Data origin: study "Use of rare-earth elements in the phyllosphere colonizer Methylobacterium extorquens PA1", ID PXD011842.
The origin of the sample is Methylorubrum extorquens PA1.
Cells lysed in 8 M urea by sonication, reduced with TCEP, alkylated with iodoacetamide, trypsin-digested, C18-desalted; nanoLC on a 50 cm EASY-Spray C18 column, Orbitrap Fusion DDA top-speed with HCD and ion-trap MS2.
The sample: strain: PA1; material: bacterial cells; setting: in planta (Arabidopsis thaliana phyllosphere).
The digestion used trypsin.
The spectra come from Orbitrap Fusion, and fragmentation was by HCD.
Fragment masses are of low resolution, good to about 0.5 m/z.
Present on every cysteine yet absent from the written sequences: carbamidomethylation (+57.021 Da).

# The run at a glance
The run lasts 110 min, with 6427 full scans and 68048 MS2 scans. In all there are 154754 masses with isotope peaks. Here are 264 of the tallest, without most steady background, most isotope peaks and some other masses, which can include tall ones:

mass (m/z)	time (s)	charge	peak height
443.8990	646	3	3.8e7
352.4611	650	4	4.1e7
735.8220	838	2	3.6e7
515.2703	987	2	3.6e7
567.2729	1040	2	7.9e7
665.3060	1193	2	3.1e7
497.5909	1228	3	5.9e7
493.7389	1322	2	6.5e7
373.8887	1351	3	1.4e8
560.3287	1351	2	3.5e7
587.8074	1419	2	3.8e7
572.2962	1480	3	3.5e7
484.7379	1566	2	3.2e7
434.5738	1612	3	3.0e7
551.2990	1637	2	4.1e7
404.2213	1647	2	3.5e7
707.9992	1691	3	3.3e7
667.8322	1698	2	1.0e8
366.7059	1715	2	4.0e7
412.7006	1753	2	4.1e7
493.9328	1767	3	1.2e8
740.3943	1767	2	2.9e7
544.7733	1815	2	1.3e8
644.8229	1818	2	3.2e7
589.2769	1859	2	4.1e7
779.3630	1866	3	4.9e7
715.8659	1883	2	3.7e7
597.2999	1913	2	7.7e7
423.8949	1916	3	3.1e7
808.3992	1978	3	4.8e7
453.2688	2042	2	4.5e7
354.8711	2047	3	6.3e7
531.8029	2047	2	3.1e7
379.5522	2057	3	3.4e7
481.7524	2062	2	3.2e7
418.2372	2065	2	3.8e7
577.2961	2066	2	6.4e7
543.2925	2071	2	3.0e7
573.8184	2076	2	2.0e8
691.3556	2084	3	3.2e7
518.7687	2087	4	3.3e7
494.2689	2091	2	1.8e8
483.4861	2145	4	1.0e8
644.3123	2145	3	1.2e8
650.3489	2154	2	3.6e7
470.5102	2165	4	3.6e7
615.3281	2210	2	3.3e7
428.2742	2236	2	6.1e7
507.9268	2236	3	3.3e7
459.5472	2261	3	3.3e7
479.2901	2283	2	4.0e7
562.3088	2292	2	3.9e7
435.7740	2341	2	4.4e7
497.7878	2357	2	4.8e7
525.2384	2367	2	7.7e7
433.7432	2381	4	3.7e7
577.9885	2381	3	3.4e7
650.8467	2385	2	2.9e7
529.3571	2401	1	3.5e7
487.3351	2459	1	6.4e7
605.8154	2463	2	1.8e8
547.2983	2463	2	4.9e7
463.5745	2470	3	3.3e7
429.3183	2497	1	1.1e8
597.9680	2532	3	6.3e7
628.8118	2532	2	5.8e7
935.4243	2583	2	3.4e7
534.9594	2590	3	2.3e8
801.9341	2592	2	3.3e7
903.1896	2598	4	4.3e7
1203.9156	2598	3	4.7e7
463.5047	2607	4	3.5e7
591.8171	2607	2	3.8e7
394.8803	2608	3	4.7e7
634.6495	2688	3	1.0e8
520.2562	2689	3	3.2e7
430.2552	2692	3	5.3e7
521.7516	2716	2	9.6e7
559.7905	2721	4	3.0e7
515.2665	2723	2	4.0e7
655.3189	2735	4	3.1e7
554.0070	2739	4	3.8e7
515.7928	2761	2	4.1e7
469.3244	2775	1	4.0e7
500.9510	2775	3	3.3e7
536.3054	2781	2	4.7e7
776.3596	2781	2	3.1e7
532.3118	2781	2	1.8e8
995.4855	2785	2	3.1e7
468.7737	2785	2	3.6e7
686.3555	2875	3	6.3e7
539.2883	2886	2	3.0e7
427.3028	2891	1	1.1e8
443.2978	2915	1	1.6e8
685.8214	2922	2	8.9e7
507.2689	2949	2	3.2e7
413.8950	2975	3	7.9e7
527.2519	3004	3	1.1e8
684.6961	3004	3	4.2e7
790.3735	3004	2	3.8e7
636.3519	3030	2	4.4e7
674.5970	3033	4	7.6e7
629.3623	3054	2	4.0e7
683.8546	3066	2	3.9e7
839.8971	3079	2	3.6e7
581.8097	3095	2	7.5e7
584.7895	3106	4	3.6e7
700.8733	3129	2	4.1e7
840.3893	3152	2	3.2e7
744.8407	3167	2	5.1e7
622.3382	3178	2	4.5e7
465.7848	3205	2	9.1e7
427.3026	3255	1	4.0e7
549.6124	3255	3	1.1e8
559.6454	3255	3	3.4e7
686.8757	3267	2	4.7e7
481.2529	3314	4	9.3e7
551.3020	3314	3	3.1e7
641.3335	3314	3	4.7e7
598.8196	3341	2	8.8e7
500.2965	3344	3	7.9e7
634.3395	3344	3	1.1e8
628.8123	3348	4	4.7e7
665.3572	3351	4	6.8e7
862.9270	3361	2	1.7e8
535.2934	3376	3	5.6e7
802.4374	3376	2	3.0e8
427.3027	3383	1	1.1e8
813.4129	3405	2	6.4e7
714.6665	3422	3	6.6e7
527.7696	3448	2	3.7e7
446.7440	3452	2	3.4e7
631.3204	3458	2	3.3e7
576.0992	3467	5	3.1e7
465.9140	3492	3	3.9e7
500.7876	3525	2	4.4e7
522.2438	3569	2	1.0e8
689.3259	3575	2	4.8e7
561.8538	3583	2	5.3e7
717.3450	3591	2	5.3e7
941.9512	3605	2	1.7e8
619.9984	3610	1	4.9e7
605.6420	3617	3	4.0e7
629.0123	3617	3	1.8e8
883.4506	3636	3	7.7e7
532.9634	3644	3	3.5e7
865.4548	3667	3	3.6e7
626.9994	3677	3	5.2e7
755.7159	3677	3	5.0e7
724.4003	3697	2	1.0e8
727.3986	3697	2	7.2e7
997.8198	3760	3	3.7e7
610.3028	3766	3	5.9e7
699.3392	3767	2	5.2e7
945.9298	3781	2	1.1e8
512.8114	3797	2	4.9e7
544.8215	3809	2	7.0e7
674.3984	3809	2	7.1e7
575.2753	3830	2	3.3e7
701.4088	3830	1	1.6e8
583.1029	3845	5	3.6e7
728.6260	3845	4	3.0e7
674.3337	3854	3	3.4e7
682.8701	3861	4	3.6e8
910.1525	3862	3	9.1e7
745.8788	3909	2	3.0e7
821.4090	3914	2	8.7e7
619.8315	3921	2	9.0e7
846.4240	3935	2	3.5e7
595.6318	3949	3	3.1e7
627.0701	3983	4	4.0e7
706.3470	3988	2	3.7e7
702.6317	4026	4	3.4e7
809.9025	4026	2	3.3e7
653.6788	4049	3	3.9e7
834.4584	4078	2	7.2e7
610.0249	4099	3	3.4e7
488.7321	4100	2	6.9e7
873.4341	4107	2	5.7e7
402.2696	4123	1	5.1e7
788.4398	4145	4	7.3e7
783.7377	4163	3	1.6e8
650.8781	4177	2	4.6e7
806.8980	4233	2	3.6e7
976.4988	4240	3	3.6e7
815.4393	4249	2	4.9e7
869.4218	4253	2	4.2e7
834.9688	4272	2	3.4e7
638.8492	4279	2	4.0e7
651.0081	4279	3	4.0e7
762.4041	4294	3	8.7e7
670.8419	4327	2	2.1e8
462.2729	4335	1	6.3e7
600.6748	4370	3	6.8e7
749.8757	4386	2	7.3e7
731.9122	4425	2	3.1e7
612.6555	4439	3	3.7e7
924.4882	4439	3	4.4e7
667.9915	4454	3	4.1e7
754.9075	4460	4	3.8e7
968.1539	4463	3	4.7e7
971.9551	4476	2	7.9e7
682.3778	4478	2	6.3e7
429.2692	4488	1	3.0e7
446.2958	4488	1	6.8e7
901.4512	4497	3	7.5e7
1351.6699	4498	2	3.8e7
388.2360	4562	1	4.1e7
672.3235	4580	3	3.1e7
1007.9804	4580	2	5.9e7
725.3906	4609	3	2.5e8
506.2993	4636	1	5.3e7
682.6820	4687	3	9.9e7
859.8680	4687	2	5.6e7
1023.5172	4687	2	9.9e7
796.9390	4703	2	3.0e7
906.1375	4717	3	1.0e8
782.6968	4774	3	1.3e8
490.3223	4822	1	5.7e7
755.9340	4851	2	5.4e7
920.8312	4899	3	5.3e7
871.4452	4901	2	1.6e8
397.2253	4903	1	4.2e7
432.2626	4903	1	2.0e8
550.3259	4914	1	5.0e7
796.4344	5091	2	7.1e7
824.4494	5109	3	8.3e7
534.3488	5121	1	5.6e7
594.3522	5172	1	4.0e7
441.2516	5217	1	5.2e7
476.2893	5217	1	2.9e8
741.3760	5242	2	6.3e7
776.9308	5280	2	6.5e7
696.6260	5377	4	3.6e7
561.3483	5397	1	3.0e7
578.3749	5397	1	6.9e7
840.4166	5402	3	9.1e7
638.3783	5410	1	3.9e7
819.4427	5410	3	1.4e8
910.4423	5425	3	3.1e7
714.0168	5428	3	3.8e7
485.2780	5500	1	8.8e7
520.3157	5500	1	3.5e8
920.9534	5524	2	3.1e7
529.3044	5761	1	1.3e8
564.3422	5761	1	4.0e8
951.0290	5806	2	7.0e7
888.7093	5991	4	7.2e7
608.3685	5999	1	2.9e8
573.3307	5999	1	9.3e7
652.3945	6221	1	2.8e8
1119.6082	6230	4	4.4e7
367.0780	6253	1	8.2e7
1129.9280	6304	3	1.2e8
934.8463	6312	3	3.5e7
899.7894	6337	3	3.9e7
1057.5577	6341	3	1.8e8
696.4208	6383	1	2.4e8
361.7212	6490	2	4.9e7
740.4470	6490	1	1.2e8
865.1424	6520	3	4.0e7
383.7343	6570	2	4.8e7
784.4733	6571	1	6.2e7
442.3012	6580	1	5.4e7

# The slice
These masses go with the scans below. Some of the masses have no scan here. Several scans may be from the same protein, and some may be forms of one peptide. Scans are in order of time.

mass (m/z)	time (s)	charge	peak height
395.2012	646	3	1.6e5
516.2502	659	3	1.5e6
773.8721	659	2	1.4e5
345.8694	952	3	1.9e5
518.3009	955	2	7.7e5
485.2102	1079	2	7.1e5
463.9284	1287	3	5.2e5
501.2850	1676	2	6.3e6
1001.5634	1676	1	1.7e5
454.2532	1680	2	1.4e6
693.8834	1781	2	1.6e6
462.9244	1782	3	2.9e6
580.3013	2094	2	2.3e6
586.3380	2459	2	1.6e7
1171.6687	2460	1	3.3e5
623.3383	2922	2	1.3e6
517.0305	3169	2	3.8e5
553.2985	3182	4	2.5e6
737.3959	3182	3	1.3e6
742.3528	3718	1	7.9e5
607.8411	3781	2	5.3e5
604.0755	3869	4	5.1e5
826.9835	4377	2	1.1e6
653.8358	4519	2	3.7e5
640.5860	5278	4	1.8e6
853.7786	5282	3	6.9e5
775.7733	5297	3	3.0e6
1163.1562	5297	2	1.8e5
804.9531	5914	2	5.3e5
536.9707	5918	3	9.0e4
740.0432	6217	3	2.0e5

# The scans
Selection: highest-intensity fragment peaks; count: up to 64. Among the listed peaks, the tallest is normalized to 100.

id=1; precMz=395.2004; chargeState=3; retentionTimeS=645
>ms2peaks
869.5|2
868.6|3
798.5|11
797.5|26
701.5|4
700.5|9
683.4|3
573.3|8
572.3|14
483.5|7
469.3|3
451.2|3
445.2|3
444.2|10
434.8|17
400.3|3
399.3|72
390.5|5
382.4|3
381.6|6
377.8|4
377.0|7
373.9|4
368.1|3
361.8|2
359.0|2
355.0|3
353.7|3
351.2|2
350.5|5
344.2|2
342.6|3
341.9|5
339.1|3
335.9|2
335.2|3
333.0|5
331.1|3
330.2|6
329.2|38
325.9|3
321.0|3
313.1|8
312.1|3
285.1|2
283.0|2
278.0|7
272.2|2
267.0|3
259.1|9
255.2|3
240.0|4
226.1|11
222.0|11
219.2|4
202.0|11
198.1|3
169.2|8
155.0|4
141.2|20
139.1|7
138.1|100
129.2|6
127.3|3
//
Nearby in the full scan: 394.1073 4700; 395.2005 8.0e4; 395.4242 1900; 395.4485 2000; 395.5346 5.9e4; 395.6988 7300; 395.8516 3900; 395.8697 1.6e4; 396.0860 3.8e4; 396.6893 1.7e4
Likeliest peptide: AM(ox)PAPQKDGPR (confident)
Protein: Translation initiation factor IF-3 (infC, A0A1S1P1F3, Methylorubrum extorquens)
Labelled peaks: 272.2 y2 | 329.2 y3 | 444.2 y4 | 572.3 y5 | 700.5 y6 | 797.5 y7 | 399.3 y7^2 | 434.8 y8^2 | 483.5 y9^2 | 219.2 b2 | 255.2 y2-NH3 | 445.2 y4 M+1 | 701.5 y6 M+1 | 798.5 y7 M+1

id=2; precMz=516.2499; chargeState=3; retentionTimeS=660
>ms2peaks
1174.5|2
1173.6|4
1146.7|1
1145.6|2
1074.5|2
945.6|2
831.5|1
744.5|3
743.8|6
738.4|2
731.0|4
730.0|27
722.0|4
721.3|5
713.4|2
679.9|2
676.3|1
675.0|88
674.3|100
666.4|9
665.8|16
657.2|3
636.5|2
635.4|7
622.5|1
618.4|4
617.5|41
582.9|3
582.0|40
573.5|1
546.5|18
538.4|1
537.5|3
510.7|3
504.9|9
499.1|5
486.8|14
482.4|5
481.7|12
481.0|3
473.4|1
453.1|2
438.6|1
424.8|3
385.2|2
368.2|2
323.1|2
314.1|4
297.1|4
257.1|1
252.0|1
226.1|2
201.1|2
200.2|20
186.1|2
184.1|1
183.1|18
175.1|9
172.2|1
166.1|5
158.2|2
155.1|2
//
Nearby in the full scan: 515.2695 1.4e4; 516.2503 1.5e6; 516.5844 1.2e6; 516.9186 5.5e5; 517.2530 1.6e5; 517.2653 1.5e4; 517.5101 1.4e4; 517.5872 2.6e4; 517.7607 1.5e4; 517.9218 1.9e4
Likeliest peptide: AQNAAENGRPYAER (confident)
Protein: ATP synthase gamma chain (atpG, A9W2R2, Methylorubrum extorquens)
Labelled peaks: 175.1 y1 | 635.4 y5 | 424.8 y7^2 | 481.7 y8^2 | 546.5 y9^2 | 582.0 y10^2 | 617.5 y11^2 | 674.3 y12^2 | 200.2 b2 | 314.1 b3 | 504.9 b10^2 | 158.2 y1-NH3 | 486.8 y13-H2O^3 | 183.1 b2-NH3 | 297.1 b3-NH3 | 368.2 b4-NH3 | 665.8 y12-NH3^2 or y12-H2O^2 | 636.5 y5 M+1

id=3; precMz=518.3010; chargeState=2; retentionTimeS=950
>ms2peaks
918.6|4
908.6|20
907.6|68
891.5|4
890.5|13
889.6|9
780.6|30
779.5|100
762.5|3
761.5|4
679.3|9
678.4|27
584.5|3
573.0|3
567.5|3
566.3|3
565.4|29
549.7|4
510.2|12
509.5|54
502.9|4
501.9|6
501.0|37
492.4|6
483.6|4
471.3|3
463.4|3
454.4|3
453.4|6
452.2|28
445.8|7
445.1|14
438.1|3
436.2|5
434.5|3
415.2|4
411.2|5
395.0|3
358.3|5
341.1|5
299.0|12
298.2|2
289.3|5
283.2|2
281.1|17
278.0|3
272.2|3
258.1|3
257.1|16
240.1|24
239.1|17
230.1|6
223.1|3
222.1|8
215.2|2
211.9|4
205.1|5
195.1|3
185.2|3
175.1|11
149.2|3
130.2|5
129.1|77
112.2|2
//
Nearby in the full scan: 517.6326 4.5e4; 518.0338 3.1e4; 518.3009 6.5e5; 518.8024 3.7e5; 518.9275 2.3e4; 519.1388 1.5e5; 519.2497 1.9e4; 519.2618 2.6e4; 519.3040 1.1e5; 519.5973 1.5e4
Likeliest peptide: KQTLIYNR (confident)
Protein: ATP synthase gamma chain (atpG, A9W2R2, Methylorubrum extorquens)
Labelled peaks: 175.1 y1 | 289.3 y2 | 452.2 y3 | 565.4 y4 | 678.4 y5 | 779.5 y6 | 907.6 y7 | 257.1 b2 | 358.3 b3 | 471.3 b4 | 584.5 b5 | 272.2 y2-NH3 | 761.5 y6-H2O | 890.5 y7-NH3 | 239.1 b2-H2O | 240.1 b2-NH3 | 509.5 parent-H2O^2 | 679.3 y5 M+1 | 780.6 y6 M+1 | 891.5 y7-NH3 M+1 | 908.6 y7 M+1

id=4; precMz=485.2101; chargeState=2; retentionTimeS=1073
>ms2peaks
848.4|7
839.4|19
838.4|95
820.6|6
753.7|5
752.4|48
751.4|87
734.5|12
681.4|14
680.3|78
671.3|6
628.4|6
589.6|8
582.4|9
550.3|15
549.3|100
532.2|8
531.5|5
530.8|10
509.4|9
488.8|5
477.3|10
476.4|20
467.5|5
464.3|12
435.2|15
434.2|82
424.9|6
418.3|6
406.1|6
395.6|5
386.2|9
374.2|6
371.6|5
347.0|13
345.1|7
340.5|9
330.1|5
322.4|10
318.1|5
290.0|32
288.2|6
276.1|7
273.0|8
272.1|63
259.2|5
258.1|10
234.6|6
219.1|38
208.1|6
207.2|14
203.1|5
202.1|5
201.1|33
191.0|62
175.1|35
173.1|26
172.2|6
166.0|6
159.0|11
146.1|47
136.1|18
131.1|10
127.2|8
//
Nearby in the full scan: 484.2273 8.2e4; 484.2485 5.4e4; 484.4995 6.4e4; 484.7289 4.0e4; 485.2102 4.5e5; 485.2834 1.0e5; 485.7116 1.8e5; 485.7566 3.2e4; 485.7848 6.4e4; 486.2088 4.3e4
Likeliest peptide: MSAMDSATR (confident)
Protein: ATP synthase gamma chain (atpG, A9W2R2, Methylorubrum extorquens)
Labelled peaks: 175.1 y1 | 276.1 y2 | 347.0 y3 | 434.2 y4 | 549.3 y5 | 680.3 y6 | 751.4 y7 | 838.4 y8 | 219.1 b2 | 290.0 b3 | 258.1 y2-H2O | 330.1 y3-NH3 | 532.2 y5-NH3 | 201.1 b2-H2O | 272.1 b3-H2O | 191.0 a2 | 476.4 parent-H2O^2 | 435.2 y4 M+1 | 550.3 y5 M+1 | 681.4 y6 M+1 | 752.4 y7 M+1 | 839.4 y8 M+1

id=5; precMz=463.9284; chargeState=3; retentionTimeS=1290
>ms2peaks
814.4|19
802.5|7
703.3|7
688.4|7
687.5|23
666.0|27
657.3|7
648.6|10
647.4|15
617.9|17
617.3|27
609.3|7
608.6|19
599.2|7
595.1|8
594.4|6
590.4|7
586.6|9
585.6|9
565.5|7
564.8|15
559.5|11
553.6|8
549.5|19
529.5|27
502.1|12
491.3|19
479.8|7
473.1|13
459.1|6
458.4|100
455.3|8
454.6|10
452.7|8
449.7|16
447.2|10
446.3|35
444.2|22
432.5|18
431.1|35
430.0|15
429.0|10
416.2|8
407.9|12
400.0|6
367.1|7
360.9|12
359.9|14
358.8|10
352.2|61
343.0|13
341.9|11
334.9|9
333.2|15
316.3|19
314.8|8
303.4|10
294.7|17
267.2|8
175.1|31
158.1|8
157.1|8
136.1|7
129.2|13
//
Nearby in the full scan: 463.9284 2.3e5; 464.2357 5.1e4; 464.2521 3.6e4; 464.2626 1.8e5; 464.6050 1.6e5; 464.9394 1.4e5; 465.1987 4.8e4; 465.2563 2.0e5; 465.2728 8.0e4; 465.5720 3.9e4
Likeliest peptide: RQFRDQIIASR (confident)
Protein: ATP synthase gamma chain (atpG, A9W2R2, Methylorubrum extorquens)
Labelled peaks: 175.1 y1 | 333.2 y3 | 446.3 y4 | 559.5 y5 | 687.5 y6 | 802.5 y7 | 479.8 y8^2 | 553.6 y9^2 | 617.3 y10^2 | 294.7 b4^2 | 703.3 b5 | 352.2 b5^2 | 416.2 b6^2 | 473.1 b7^2 | 529.5 b8^2 | 564.8 b9^2 | 157.1 y1-H2O | 158.1 y1-NH3 | 267.2 b2-H2O | 129.2 a1 | 608.6 b10^2 or y10-H2O^2 | 447.2 y4 M+1 | 688.4 y6 M+1

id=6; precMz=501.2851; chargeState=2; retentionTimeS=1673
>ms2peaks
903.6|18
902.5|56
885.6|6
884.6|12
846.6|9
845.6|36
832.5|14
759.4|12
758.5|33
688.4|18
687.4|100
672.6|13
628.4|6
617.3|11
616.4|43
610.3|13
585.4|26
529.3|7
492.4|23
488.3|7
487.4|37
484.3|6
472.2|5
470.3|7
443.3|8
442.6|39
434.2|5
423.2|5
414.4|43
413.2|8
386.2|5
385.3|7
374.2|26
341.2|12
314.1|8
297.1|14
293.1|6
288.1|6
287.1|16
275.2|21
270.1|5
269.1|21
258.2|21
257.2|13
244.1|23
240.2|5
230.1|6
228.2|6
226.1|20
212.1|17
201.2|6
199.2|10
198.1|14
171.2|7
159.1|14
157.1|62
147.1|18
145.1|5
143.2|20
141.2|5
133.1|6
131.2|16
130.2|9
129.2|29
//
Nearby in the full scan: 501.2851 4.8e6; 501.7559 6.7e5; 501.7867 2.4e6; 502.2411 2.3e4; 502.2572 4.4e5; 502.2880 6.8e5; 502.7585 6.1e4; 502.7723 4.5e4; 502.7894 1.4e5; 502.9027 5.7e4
Likeliest peptide: VGSAAELVQK (confident)
Protein: Electron transfer flavoprotein subunit beta (etfB, A0A2N9AUN4, Methylorubrum extorquens)
Labelled peaks: 147.1 y1 | 275.2 y2 | 374.2 y3 | 487.4 y4 | 616.4 y5 | 687.4 y6 | 758.5 y7 | 845.6 y8 | 423.2 y8^2 | 902.5 y9 | 157.1 b2 | 244.1 b3 | 386.2 b5 | 628.4 b7 | 257.2 y2-H2O | 258.2 y2-NH3 | 470.3 y4-NH3 | 414.4 y8-H2O^2 | 226.1 b3-H2O | 297.1 b4-H2O | 610.3 b7-H2O | 492.4 parent-H2O^2 | 488.3 y4 M+1 | 617.3 y5 M+1 | 688.4 y6 M+1 | 759.4 y7 M+1 | 846.6 y8 M+1 | 903.6 y9 M+1

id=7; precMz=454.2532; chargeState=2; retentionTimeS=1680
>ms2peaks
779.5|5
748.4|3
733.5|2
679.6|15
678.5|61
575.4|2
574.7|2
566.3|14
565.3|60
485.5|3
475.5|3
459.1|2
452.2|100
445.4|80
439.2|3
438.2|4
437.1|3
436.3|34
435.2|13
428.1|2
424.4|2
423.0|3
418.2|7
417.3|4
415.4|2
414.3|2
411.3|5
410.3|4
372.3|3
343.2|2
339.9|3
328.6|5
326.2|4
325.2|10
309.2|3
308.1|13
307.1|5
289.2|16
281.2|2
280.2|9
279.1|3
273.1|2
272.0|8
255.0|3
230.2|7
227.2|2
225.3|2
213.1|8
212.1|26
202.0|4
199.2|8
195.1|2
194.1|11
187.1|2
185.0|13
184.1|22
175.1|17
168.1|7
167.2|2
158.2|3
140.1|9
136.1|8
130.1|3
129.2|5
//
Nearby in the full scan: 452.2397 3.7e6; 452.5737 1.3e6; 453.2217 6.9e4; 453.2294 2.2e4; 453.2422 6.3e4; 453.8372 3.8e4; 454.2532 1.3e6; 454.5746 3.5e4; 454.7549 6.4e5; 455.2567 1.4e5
Relative to scan 3, the neutral mass is about 128.10 Da lighter. The peaks in common include scan 3's y1, y2, y3, y4, y5 and y6. Moved by the same mass: that scan's b3 to 230.2 (b2 here), b4 to 343.2 (b3 here).
Likeliest peptide: QTLIYNR (confident)
Protein: ATP synthase gamma chain (atpG, A9W2R2, Methylorubrum extorquens)
Labelled peaks: 175.1 y1 | 289.2 y2 | 452.2 y3 | 565.3 y4 | 678.5 y5 | 779.5 y6 | 230.2 b2 | 343.2 b3 | 733.5 b6 | 158.2 y1-NH3 | 435.2 y3-NH3 | 212.1 b2-H2O | 325.2 b3-H2O | 438.2 b4-H2O | 445.4 parent-H2O^2 | 136.1 Y immonium | 566.3 y4 M+1 | 679.6 y5 M+1

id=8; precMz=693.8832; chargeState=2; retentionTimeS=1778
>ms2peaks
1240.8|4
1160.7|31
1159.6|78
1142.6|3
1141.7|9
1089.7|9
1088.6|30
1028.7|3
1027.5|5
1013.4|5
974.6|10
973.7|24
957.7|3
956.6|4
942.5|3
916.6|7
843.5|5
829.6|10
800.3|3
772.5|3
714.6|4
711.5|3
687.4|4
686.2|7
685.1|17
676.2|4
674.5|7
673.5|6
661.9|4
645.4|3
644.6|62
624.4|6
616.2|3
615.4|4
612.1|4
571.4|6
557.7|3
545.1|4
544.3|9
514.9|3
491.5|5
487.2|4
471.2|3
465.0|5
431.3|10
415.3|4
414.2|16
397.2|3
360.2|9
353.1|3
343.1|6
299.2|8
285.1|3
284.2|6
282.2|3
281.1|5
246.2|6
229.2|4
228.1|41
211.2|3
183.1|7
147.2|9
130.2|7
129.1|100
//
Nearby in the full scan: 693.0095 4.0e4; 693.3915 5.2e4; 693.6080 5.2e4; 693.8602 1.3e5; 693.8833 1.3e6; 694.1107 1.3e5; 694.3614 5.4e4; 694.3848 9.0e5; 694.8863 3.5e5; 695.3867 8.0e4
Likeliest peptide: VKADGSGVELANVK (confident)
Protein: Electron transfer flavoprotein subunit beta (etfB, A0A2N9AUN4, Methylorubrum extorquens)
Labelled peaks: 147.2 y1 | 246.2 y2 | 360.2 y3 | 431.3 y4 | 544.3 y5 | 673.5 y6 | 772.5 y7 | 829.6 y8 | 916.6 y9 | 973.7 y10 | 1088.6 y11 | 1159.6 y12 | 644.6 y13^2 | 228.1 b2 | 299.2 b3 | 414.2 b4 | 471.2 b5 | 615.4 b7 | 714.6 b8 | 843.5 b9 | 1027.5 b11 | 1141.7 b12 | 1240.8 b13 | 129.1 y1-H2O | 211.2 b2-NH3 | 281.1 b3-H2O | 397.2 b4-NH3 | 685.1 parent-H2O^2 | 974.6 y10 M+1 | 1028.7 b11 M+1 | 1089.7 y11 M+1 | 1160.7 y12 M+1

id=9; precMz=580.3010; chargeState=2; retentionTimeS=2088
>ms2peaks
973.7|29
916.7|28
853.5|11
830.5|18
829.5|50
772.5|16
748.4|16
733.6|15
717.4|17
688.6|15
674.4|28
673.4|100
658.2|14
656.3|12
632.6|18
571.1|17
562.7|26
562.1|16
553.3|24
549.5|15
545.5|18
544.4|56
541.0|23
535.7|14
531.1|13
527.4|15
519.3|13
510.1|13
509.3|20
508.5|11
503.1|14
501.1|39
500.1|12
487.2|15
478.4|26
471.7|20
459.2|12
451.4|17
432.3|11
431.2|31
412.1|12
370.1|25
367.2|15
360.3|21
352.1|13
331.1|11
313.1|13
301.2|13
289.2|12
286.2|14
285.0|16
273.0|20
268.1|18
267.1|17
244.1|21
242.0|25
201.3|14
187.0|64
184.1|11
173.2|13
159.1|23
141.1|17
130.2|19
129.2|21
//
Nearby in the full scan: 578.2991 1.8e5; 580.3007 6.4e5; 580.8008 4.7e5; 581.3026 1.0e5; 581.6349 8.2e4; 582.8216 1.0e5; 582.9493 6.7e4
Compared with scan 8, this peptide measures about 227.16 Da lighter. Shared peaks include scan 8's y3, y4, y5, y6, y7, y8 and y9. Shifted by that mass: scan 8's b4 to 187.0 (b2 here), b5 to 244.1 (b3 here), b8 to 487.2 (b6 here).
Likeliest peptide: ADGSGVELANVK (confident)
Protein: Electron transfer flavoprotein subunit beta (etfB, A0A2N9AUN4, Methylorubrum extorquens)
Labelled peaks: 360.3 y3 | 431.2 y4 | 544.4 y5 | 673.4 y6 | 772.5 y7 | 829.5 y8 | 916.7 y9 | 187.0 b2 | 244.1 b3 | 331.1 b4 | 487.2 b6 | 527.4 y5-NH3 | 313.1 b4-H2O | 370.1 b5-H2O | 159.1 a2 | 432.3 y4 M+1 | 545.5 y5 M+1 | 674.4 y6 M+1 | 830.5 y8 M+1

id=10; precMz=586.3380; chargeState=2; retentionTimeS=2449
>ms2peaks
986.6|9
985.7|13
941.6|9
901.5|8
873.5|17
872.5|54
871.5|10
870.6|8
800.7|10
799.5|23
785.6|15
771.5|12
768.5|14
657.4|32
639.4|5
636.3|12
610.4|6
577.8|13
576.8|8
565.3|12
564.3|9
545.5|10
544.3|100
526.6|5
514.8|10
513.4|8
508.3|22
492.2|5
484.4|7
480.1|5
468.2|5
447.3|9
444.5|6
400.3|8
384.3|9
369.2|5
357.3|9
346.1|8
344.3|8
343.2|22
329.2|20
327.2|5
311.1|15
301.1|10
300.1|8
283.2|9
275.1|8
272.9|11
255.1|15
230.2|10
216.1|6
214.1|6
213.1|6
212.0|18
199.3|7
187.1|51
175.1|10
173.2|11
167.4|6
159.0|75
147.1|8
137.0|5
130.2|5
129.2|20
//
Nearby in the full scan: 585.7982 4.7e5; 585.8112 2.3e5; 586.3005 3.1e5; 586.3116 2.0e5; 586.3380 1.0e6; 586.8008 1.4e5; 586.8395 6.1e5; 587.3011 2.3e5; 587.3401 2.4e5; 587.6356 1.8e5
Likeliest peptide: SVISQIPTAQK (confident)
Protein: ATP synthase gamma chain (atpG, A9W2R2, Methylorubrum extorquens)
Labelled peaks: 147.1 y1 | 275.1 y2 | 346.1 y3 | 447.3 y4 | 544.3 y5 | 272.9 y5^2 | 657.4 y6 | 785.6 y7 | 872.5 y8 | 985.7 y9 | 187.1 b2 | 300.1 b3 | 129.2 y1-H2O | 639.4 y6-H2O | 768.5 y7-NH3 | 484.4 y9-H2O^2 | 369.2 b4-H2O | 610.4 b6-H2O | 159.0 a2 | 329.2 y3-NH3 or y6^2 | 545.5 y5 M+1 | 873.5 y8 M+1 | 986.6 y9 M+1

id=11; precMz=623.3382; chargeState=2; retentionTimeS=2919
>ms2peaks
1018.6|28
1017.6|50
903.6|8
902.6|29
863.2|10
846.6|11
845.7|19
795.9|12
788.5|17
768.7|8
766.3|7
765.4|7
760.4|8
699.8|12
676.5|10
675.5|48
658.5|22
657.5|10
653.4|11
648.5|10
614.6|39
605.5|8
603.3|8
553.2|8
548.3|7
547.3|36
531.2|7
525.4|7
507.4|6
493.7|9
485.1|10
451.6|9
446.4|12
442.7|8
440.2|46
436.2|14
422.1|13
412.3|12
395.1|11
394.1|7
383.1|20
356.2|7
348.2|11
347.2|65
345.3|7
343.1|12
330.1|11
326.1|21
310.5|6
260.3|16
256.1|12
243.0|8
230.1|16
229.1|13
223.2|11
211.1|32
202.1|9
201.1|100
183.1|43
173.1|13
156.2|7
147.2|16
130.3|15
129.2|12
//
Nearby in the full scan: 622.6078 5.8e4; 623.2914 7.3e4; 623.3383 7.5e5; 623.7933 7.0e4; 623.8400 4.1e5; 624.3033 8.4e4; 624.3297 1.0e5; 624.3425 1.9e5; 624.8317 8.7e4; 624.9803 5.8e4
Likeliest peptide: EVDGGLQTVSLK (confident)
Protein: Electron transfer flavoprotein subunit beta (etfB, A0A2N9AUN4, Methylorubrum extorquens)
Labelled peaks: 147.2 y1 | 260.3 y2 | 347.2 y3 | 446.4 y4 | 547.3 y5 | 675.5 y6 | 788.5 y7 | 845.7 y8 | 902.6 y9 | 1017.6 y10 | 229.1 b2 | 129.2 y1-H2O | 211.1 b2-H2O | 326.1 b3-H2O | 383.1 b4-H2O | 440.2 b5-H2O | 553.2 b6-H2O | 201.1 a2 | 614.6 parent-H2O^2 | 548.3 y5 M+1 | 676.5 y6 M+1 | 846.6 y8 M+1 | 903.6 y9 M+1 | 1018.6 y10 M+1

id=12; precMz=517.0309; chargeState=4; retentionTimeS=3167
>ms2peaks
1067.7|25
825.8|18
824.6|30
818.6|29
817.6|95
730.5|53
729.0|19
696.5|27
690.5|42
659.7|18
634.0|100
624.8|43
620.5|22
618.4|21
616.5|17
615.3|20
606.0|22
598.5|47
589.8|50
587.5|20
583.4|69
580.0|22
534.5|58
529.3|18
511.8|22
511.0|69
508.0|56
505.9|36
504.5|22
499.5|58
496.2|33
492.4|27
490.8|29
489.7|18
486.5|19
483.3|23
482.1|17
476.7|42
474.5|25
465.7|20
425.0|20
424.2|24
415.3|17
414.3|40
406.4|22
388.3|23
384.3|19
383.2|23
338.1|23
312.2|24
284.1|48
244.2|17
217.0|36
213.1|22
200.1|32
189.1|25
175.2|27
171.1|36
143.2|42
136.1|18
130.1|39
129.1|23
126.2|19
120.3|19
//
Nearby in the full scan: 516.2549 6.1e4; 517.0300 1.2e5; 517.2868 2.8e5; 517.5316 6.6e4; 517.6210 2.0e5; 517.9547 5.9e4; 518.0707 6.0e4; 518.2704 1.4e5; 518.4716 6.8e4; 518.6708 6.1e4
Likeliest peptide: none found

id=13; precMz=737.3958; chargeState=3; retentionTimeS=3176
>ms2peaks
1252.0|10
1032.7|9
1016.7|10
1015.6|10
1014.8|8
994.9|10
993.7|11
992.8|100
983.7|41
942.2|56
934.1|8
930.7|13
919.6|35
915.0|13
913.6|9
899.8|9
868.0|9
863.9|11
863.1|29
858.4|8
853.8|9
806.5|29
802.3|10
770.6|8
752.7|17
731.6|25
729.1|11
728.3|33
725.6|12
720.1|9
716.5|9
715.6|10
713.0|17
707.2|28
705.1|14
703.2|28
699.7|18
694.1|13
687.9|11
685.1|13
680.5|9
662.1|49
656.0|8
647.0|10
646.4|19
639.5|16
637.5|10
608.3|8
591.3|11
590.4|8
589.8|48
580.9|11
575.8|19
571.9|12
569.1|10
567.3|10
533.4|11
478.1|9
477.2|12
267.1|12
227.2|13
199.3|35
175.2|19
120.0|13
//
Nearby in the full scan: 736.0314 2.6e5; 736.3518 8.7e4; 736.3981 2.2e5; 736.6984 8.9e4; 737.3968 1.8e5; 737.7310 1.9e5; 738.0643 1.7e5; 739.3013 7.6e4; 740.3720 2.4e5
Likeliest peptide: LLTGTGQDRVHLLVVCTGDR (confident)
Protein: ATP synthase gamma chain (atpG, A9W2R2, Methylorubrum extorquens)
Labelled peaks: 175.2 y1 | 608.3 y5 | 707.2 y6 | 806.5 y7 | 919.6 y8 | 1032.7 y9 | 713.0 y12^2 | 770.6 y13^2 | 863.1 y15^2 | 913.6 y16^2 | 942.2 y17^2 | 992.8 y18^2 | 662.1 y18^3 | 227.2 b2 | 589.8 b11^2 | 646.4 b12^2 | 703.2 b13^2 | 752.7 b14^2 | 802.3 b15^2 | 591.3 y5-NH3 | 1014.8 y9-H2O | 1015.6 y9-NH3 | 983.7 y18-H2O^2 | 580.9 b11-H2O^2 | 637.5 b12-H2O^2 | 199.3 a2 | 731.6 parent-H2O^3

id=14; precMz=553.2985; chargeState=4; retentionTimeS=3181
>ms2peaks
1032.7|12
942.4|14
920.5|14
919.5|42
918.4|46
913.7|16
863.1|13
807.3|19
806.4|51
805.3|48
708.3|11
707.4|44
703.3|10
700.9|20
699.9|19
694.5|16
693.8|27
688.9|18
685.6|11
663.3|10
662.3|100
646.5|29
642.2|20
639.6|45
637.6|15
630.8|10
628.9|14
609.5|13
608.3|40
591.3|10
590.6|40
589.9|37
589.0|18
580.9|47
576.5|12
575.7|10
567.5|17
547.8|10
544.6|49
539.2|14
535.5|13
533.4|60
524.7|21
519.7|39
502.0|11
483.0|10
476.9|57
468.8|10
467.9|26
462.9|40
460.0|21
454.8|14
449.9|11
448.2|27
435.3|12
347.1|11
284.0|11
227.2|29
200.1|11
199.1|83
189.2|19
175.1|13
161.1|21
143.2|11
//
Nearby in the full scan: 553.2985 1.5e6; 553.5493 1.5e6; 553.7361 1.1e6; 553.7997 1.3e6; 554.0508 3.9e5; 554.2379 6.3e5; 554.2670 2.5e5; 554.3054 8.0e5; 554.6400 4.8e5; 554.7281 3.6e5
The same neutral mass as scan 13, in a different charge state and at about the same time. Shared peaks include scan 13's y5, y6, y7, y8, y9, y15^2, y16^2 and y18^3.
Likeliest peptide: LLTGTGQDRVHLLVVCTGDR (confident)
Protein: ATP synthase gamma chain (atpG, A9W2R2, Methylorubrum extorquens)
Labelled peaks: 175.1 y1 | 347.1 y3 | 448.2 y4 | 608.3 y5 | 707.4 y6 | 806.4 y7 | 919.5 y8 | 1032.7 y9 | 863.1 y15^2 | 913.7 y16^2 | 662.3 y18^3 | 227.2 b2 | 589.9 b11^2 | 646.5 b12^2 | 703.3 b13^2 | 580.9 b11-H2O^2 | 637.6 b12-H2O^2 | 199.1 a2 | 609.5 y5 M+1 | 708.3 y6 M+1 | 807.3 y7 M+1 | 920.5 y8 M+1

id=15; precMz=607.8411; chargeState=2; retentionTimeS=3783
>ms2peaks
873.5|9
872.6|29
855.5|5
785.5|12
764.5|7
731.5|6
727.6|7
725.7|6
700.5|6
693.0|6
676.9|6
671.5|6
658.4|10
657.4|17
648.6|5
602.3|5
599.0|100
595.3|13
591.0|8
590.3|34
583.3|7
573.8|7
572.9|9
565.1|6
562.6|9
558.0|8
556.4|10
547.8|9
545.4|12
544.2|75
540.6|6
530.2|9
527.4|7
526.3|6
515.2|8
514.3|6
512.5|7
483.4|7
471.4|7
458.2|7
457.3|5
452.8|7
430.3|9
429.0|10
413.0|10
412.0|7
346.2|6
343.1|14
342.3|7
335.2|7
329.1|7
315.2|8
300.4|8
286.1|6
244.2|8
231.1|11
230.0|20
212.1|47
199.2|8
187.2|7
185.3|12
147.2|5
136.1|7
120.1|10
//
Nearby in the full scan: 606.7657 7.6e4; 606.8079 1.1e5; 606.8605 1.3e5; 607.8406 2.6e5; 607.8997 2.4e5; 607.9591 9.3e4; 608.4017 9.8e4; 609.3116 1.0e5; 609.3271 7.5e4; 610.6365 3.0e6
Relative to scan 10, the neutral mass is about 43.01 Da heavier. The peaks in common include scan 10's y1, y3, y5, y6, y7 and y8. Moved by the same mass: that scan's b2 to 230.0, b3 to 343.1.
Likeliest peptide: (carb)-SVISQIPTAQK (probable)
Protein: ATP synthase gamma chain (atpG, A9W2R2, Methylorubrum extorquens)
Labelled peaks: 147.2 y1 | 346.2 y3 | 544.2 y5 | 657.4 y6 | 785.5 y7 | 872.6 y8 | 230.0 b2 | 343.1 b3 | 671.5 b6 | 526.3 y5-H2O | 527.4 y5-NH3 | 855.5 y8-NH3 | 212.1 b2-H2O | 315.2 a3 | 599.0 parent-H2O^2 | 545.4 y5 M+1 | 658.4 y6 M+1 | 873.5 y8 M+1

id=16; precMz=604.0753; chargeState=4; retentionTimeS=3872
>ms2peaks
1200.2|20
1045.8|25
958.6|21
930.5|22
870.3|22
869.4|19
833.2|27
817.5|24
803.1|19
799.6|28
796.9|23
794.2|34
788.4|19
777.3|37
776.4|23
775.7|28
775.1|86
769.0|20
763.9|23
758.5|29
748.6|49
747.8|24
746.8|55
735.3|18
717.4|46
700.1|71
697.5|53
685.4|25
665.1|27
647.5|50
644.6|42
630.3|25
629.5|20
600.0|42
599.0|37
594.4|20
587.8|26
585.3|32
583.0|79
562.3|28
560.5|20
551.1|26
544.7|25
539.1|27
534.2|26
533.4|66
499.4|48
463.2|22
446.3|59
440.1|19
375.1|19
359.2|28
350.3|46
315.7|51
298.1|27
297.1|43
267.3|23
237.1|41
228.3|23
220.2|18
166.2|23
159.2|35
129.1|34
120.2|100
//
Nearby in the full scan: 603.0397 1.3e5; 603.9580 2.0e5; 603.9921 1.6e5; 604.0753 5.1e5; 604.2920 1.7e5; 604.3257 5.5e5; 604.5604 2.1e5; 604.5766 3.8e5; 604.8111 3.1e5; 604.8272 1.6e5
Likeliest peptide: VHLLVVCTGDRGLAGAFNSSIAR (confident)
Protein: ATP synthase gamma chain (atpG, A9W2R2, Methylorubrum extorquens)
Labelled peaks: 359.2 y3 | 446.3 y4 | 533.4 y5 | 267.3 y5^2 | 647.5 y6 | 796.9 y16^2 | 585.3 y17^3 | 237.1 b2 | 350.3 b3 | 463.2 b4 | 562.3 b5 | 775.1 b15^2 | 228.3 y2-H2O | 630.3 y6-NH3 | 776.4 y7-H2O | 746.8 y15^2 or b14^2 | 120.2 F immonium | 534.2 y5 M+1

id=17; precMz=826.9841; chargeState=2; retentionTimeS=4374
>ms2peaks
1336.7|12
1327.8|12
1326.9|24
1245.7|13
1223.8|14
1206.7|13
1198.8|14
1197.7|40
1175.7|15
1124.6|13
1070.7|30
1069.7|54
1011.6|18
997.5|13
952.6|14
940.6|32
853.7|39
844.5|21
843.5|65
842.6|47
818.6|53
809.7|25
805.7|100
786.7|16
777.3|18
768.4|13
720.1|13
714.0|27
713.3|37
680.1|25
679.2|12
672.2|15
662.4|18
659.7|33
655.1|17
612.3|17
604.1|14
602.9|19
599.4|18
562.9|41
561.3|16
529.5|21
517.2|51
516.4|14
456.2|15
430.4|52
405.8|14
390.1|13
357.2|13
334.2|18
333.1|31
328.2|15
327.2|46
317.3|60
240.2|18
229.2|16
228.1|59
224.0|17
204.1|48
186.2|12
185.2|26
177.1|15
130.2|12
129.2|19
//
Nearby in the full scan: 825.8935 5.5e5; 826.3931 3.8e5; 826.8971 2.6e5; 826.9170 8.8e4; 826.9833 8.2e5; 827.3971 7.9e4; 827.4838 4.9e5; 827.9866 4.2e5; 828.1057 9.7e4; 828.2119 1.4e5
Likeliest peptide: (carb)-AIVEKESPNLVILGK (likely)
Protein: Electron transfer flavoprotein subunit beta (etfB, A0A2N9AUN4, Methylorubrum extorquens), if the peptide is right
Labelled peaks: 204.1 y2 | 317.3 y3 | 430.4 y4 | 529.5 y5 | 853.7 y8 | 940.6 y9 | 1069.7 y10 | 1197.7 y11 | 599.4 y11^2 | 1326.9 y12 | 228.1 b2 | 327.2 b3 | 456.2 b4 | 713.3 b6 | 1011.6 b9 | 1124.6 b10 | 562.9 b10^2 | 1223.8 b11 | 1336.7 b12 | 129.2 y1-H2O | 655.1 y12-H2O^2 | 1206.7 b11-NH3 | 1070.7 y10 M+1 | 1198.8 y11 M+1 | 1327.8 y12 M+1

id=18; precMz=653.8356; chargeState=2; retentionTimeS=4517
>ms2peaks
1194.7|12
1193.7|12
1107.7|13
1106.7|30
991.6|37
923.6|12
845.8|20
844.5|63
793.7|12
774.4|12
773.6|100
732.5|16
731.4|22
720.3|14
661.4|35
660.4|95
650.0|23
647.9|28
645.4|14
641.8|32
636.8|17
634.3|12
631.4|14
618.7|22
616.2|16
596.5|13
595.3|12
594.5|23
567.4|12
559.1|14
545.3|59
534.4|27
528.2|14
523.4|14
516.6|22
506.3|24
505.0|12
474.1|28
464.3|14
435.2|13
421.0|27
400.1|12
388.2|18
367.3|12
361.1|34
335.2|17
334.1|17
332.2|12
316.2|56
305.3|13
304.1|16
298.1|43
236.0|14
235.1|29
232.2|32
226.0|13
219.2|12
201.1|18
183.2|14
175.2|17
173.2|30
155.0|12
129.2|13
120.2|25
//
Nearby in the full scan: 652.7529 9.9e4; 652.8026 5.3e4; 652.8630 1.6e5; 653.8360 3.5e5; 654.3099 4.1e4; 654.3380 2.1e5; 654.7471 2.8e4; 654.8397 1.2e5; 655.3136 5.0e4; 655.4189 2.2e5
Likeliest peptide: LSDFALDALEGR (confident)
Protein: Class II aldolase/adducin family protein (KEC54_27220, A0AAX3WJ00, Methylorubrum extorquens)
Labelled peaks: 175.2 y1 | 232.2 y2 | 361.1 y3 | 474.1 y4 | 545.3 y5 | 660.4 y6 | 773.6 y7 | 844.5 y8 | 991.6 y9 | 1106.7 y10 | 1193.7 y11 | 201.1 b2 | 316.2 b3 | 534.4 b5 | 183.2 b2-H2O | 298.1 b3-H2O | 173.2 a2 | 435.2 a4 | 506.3 a5 | 120.2 F immonium | 661.4 y6 M+1 | 774.4 y7 M+1 | 1107.7 y10 M+1

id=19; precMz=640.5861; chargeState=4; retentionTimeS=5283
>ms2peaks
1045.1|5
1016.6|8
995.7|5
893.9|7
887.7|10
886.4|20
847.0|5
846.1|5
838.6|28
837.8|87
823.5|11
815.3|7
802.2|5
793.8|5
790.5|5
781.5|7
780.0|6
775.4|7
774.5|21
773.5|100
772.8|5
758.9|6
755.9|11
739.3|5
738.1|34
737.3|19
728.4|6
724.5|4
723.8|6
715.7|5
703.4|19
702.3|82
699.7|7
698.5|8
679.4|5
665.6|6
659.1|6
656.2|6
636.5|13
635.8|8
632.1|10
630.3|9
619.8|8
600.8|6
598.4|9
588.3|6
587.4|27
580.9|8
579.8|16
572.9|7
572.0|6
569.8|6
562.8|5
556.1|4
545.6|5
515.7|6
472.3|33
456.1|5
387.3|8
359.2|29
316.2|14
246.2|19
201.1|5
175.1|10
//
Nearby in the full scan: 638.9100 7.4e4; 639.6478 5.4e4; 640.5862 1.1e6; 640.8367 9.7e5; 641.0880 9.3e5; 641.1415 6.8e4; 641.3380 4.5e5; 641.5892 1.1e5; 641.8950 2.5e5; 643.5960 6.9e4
Likeliest peptide: DIRGNKPVDYPFAAEIADDILAR (confident)
Protein: ATP synthase gamma chain (atpG, A9W2R2, Methylorubrum extorquens)
Labelled peaks: 175.1 y1 | 246.2 y2 | 359.2 y3 | 472.3 y4 | 587.4 y5 | 702.3 y6 | 773.5 y7 | 886.4 y8 | 556.1 b5 | 781.5 b7 | 995.7 b9 | 737.3 b13^2 | 837.8 b15^2 | 893.9 b16^2 | 201.1 a2 | 636.5 parent-H2O^4 | 588.3 y5 M+1 | 703.4 y6 M+1 | 774.5 y7 M+1

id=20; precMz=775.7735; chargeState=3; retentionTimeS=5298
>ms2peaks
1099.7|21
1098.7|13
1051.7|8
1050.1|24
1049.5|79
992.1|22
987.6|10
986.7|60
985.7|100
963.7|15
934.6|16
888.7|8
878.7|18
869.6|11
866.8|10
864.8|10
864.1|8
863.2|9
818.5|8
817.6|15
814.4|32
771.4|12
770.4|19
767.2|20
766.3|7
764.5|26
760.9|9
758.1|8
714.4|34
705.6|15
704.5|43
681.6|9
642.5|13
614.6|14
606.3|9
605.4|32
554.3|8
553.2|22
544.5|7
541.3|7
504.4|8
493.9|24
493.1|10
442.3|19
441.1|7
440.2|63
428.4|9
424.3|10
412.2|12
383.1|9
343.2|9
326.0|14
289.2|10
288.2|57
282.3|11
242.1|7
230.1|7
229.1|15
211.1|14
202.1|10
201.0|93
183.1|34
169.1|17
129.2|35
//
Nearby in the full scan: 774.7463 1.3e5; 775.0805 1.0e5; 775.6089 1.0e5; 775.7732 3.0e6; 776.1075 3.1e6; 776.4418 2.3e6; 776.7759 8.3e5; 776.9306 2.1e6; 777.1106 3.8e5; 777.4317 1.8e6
Likeliest peptide: EVDGGLQTVSLKLPAIVTTDLR (confident)
Protein: Electron transfer flavoprotein subunit beta (etfB, A0A2N9AUN4, Methylorubrum extorquens)
Labelled peaks: 288.2 y2 | 504.4 y4 | 605.4 y5 | 704.5 y6 | 817.6 y7 | 888.7 y8 | 985.7 y9 | 1098.7 y10 | 714.4 y13^2 | 814.4 y15^2 | 934.6 y17^2 | 1049.5 y20^2 | 229.1 b2 | 1099.7 b11 | 614.6 b12^2 | 211.1 b2-H2O | 383.1 b4-H2O | 440.2 b5-H2O | 541.3 b11-H2O^2 | 441.1 b5-H2O M+1 | 606.3 y5 M+1 | 705.6 y6 M+1 | 818.5 y7 M+1 | 986.7 y9 M+1

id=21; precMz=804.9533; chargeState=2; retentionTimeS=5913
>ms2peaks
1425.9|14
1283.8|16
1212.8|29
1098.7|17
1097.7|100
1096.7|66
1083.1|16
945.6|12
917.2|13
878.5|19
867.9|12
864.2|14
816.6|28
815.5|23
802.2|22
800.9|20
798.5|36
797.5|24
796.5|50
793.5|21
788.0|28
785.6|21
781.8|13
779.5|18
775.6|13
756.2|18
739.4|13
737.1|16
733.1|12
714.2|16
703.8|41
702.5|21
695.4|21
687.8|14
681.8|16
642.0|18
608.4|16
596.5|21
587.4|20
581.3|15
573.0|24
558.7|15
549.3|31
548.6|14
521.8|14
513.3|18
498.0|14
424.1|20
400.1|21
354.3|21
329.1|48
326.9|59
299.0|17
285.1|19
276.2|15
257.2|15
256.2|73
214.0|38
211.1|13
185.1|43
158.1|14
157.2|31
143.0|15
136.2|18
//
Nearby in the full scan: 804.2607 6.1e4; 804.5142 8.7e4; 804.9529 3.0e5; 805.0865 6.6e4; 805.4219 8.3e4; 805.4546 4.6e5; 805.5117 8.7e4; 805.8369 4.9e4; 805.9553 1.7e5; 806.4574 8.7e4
Likeliest peptide: ALAAADPALLDALLDR (confident)
Protein: Uroporphyrinogen decarboxylase (hemE, A0AAX3WLZ1, Methylorubrum extorquens)
Labelled peaks: 587.4 y5 | 702.5 y6 | 815.5 y7 | 1096.7 y10 | 549.3 y10^2 | 642.0 y12^2 | 185.1 b2 | 256.2 b3 | 513.3 b6 | 798.5 y7-NH3 | 157.2 a2

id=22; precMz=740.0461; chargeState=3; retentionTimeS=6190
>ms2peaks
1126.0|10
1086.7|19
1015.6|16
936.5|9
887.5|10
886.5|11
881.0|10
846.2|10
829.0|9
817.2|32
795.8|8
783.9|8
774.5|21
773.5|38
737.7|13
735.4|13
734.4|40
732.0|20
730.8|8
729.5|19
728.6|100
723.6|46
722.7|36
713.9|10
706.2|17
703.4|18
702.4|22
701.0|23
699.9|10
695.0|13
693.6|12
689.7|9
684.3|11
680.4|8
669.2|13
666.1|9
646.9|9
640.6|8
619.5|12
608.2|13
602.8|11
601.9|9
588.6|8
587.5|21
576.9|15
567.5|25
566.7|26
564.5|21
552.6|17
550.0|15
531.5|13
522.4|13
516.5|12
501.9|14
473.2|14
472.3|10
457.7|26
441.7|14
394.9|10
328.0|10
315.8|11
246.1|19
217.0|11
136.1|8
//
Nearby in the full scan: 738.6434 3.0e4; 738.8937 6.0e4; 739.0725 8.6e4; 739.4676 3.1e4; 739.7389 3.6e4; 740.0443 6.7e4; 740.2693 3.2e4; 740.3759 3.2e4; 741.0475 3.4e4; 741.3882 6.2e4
Relative to scan 19, this peptide measures about 341.20 Da lighter. Shared peaks include scan 19's y2, y4, y5, y6, y7 and y8. Shifted by that mass, divided by the ion's charge: scan 19's b13^2 to 566.7 (b10^2 here), b16^2 to 723.6 (b13^2 here).
Likeliest peptide: (carb)-GNKPVDYPFAAEIADDILAR (possible)
Protein: ATP synthase gamma chain (atpG, A9W2R2, Methylorubrum extorquens), if the peptide is right
Labelled peaks: 246.1 y2 | 472.3 y4 | 587.5 y5 | 702.4 y6 | 773.5 y7 | 886.5 y8 | 1015.6 y9 | 1086.7 y10 | 328.0 b6^2 | 531.5 b9^2 | 566.7 b10^2 | 723.6 b13^2 | 734.4 parent-H2O^3 | 136.1 Y immonium | 588.6 y5 M+1 | 774.5 y7 M+1

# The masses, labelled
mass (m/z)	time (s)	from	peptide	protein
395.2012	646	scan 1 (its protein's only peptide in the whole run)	AM(ox)PAPQKDGPR	infC (rests on one peptide)
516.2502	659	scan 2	AQNAAENGRPYAER	atpG
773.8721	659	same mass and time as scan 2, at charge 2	AQNAAENGRPYAER	atpG
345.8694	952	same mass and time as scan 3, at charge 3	KQTLIYNR	atpG
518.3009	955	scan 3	KQTLIYNR	atpG
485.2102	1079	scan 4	MSAMDSATR	atpG
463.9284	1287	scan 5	RQFRDQIIASR	atpG
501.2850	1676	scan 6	VGSAAELVQK	etfB
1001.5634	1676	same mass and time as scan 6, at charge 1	VGSAAELVQK	etfB
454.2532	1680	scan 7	QTLIYNR	atpG
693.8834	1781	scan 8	VKADGSGVELANVK	etfB
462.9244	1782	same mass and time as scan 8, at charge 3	VKADGSGVELANVK	etfB
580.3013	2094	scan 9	ADGSGVELANVK	etfB
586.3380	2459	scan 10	SVISQIPTAQK	atpG
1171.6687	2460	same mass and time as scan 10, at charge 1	SVISQIPTAQK	atpG
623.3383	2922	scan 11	EVDGGLQTVSLK	etfB
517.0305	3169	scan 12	unknown	-
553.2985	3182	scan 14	LLTGTGQDRVHLLVVCTGDR	atpG
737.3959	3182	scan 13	LLTGTGQDRVHLLVVCTGDR	atpG
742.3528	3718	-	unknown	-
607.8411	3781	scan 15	(carb)-SVISQIPTAQK	atpG
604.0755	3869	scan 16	VHLLVVCTGDRGLAGAFNSSIAR	atpG
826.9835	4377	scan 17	(carb)-AIVEKESPNLVILGK (uncertain)	etfB, if the peptide is right
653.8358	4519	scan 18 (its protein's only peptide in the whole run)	LSDFALDALEGR	Class II aldolase/adducin family protein (A0AAX3WJ00) (rests on one peptide)
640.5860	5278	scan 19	DIRGNKPVDYPFAAEIADDILAR	atpG
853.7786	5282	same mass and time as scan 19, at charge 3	DIRGNKPVDYPFAAEIADDILAR	atpG
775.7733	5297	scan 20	EVDGGLQTVSLKLPAIVTTDLR	etfB
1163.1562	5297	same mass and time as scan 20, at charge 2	EVDGGLQTVSLKLPAIVTTDLR	etfB
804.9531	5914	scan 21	ALAAADPALLDALLDR	hemE
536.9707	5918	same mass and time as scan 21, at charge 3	ALAAADPALLDALLDR	hemE
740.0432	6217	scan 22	(carb)-GNKPVDYPFAAEIADDILAR (uncertain)	atpG, if the peptide is right

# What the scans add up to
- Scans 2, 3, 4, 5, 7, 10, 13, 14, 15, 16 and 19: 9 peptides of ATP synthase gamma chain (atpG, A9W2R2, Methylorubrum extorquens). These scans cover residues 35-48, 69-100, 131-164, 182-192, 253-261 and 269-276 of its 296 residues. Scan 22 may belong here too.
- Scans 6, 8, 9, 11 and 20: 5 peptides of Electron transfer flavoprotein subunit beta (etfB, A0A2N9AUN4, Methylorubrum extorquens). These scans cover residues 19-32, 158-179 and 232-241 of its 249 residues. Scan 17 may belong here too.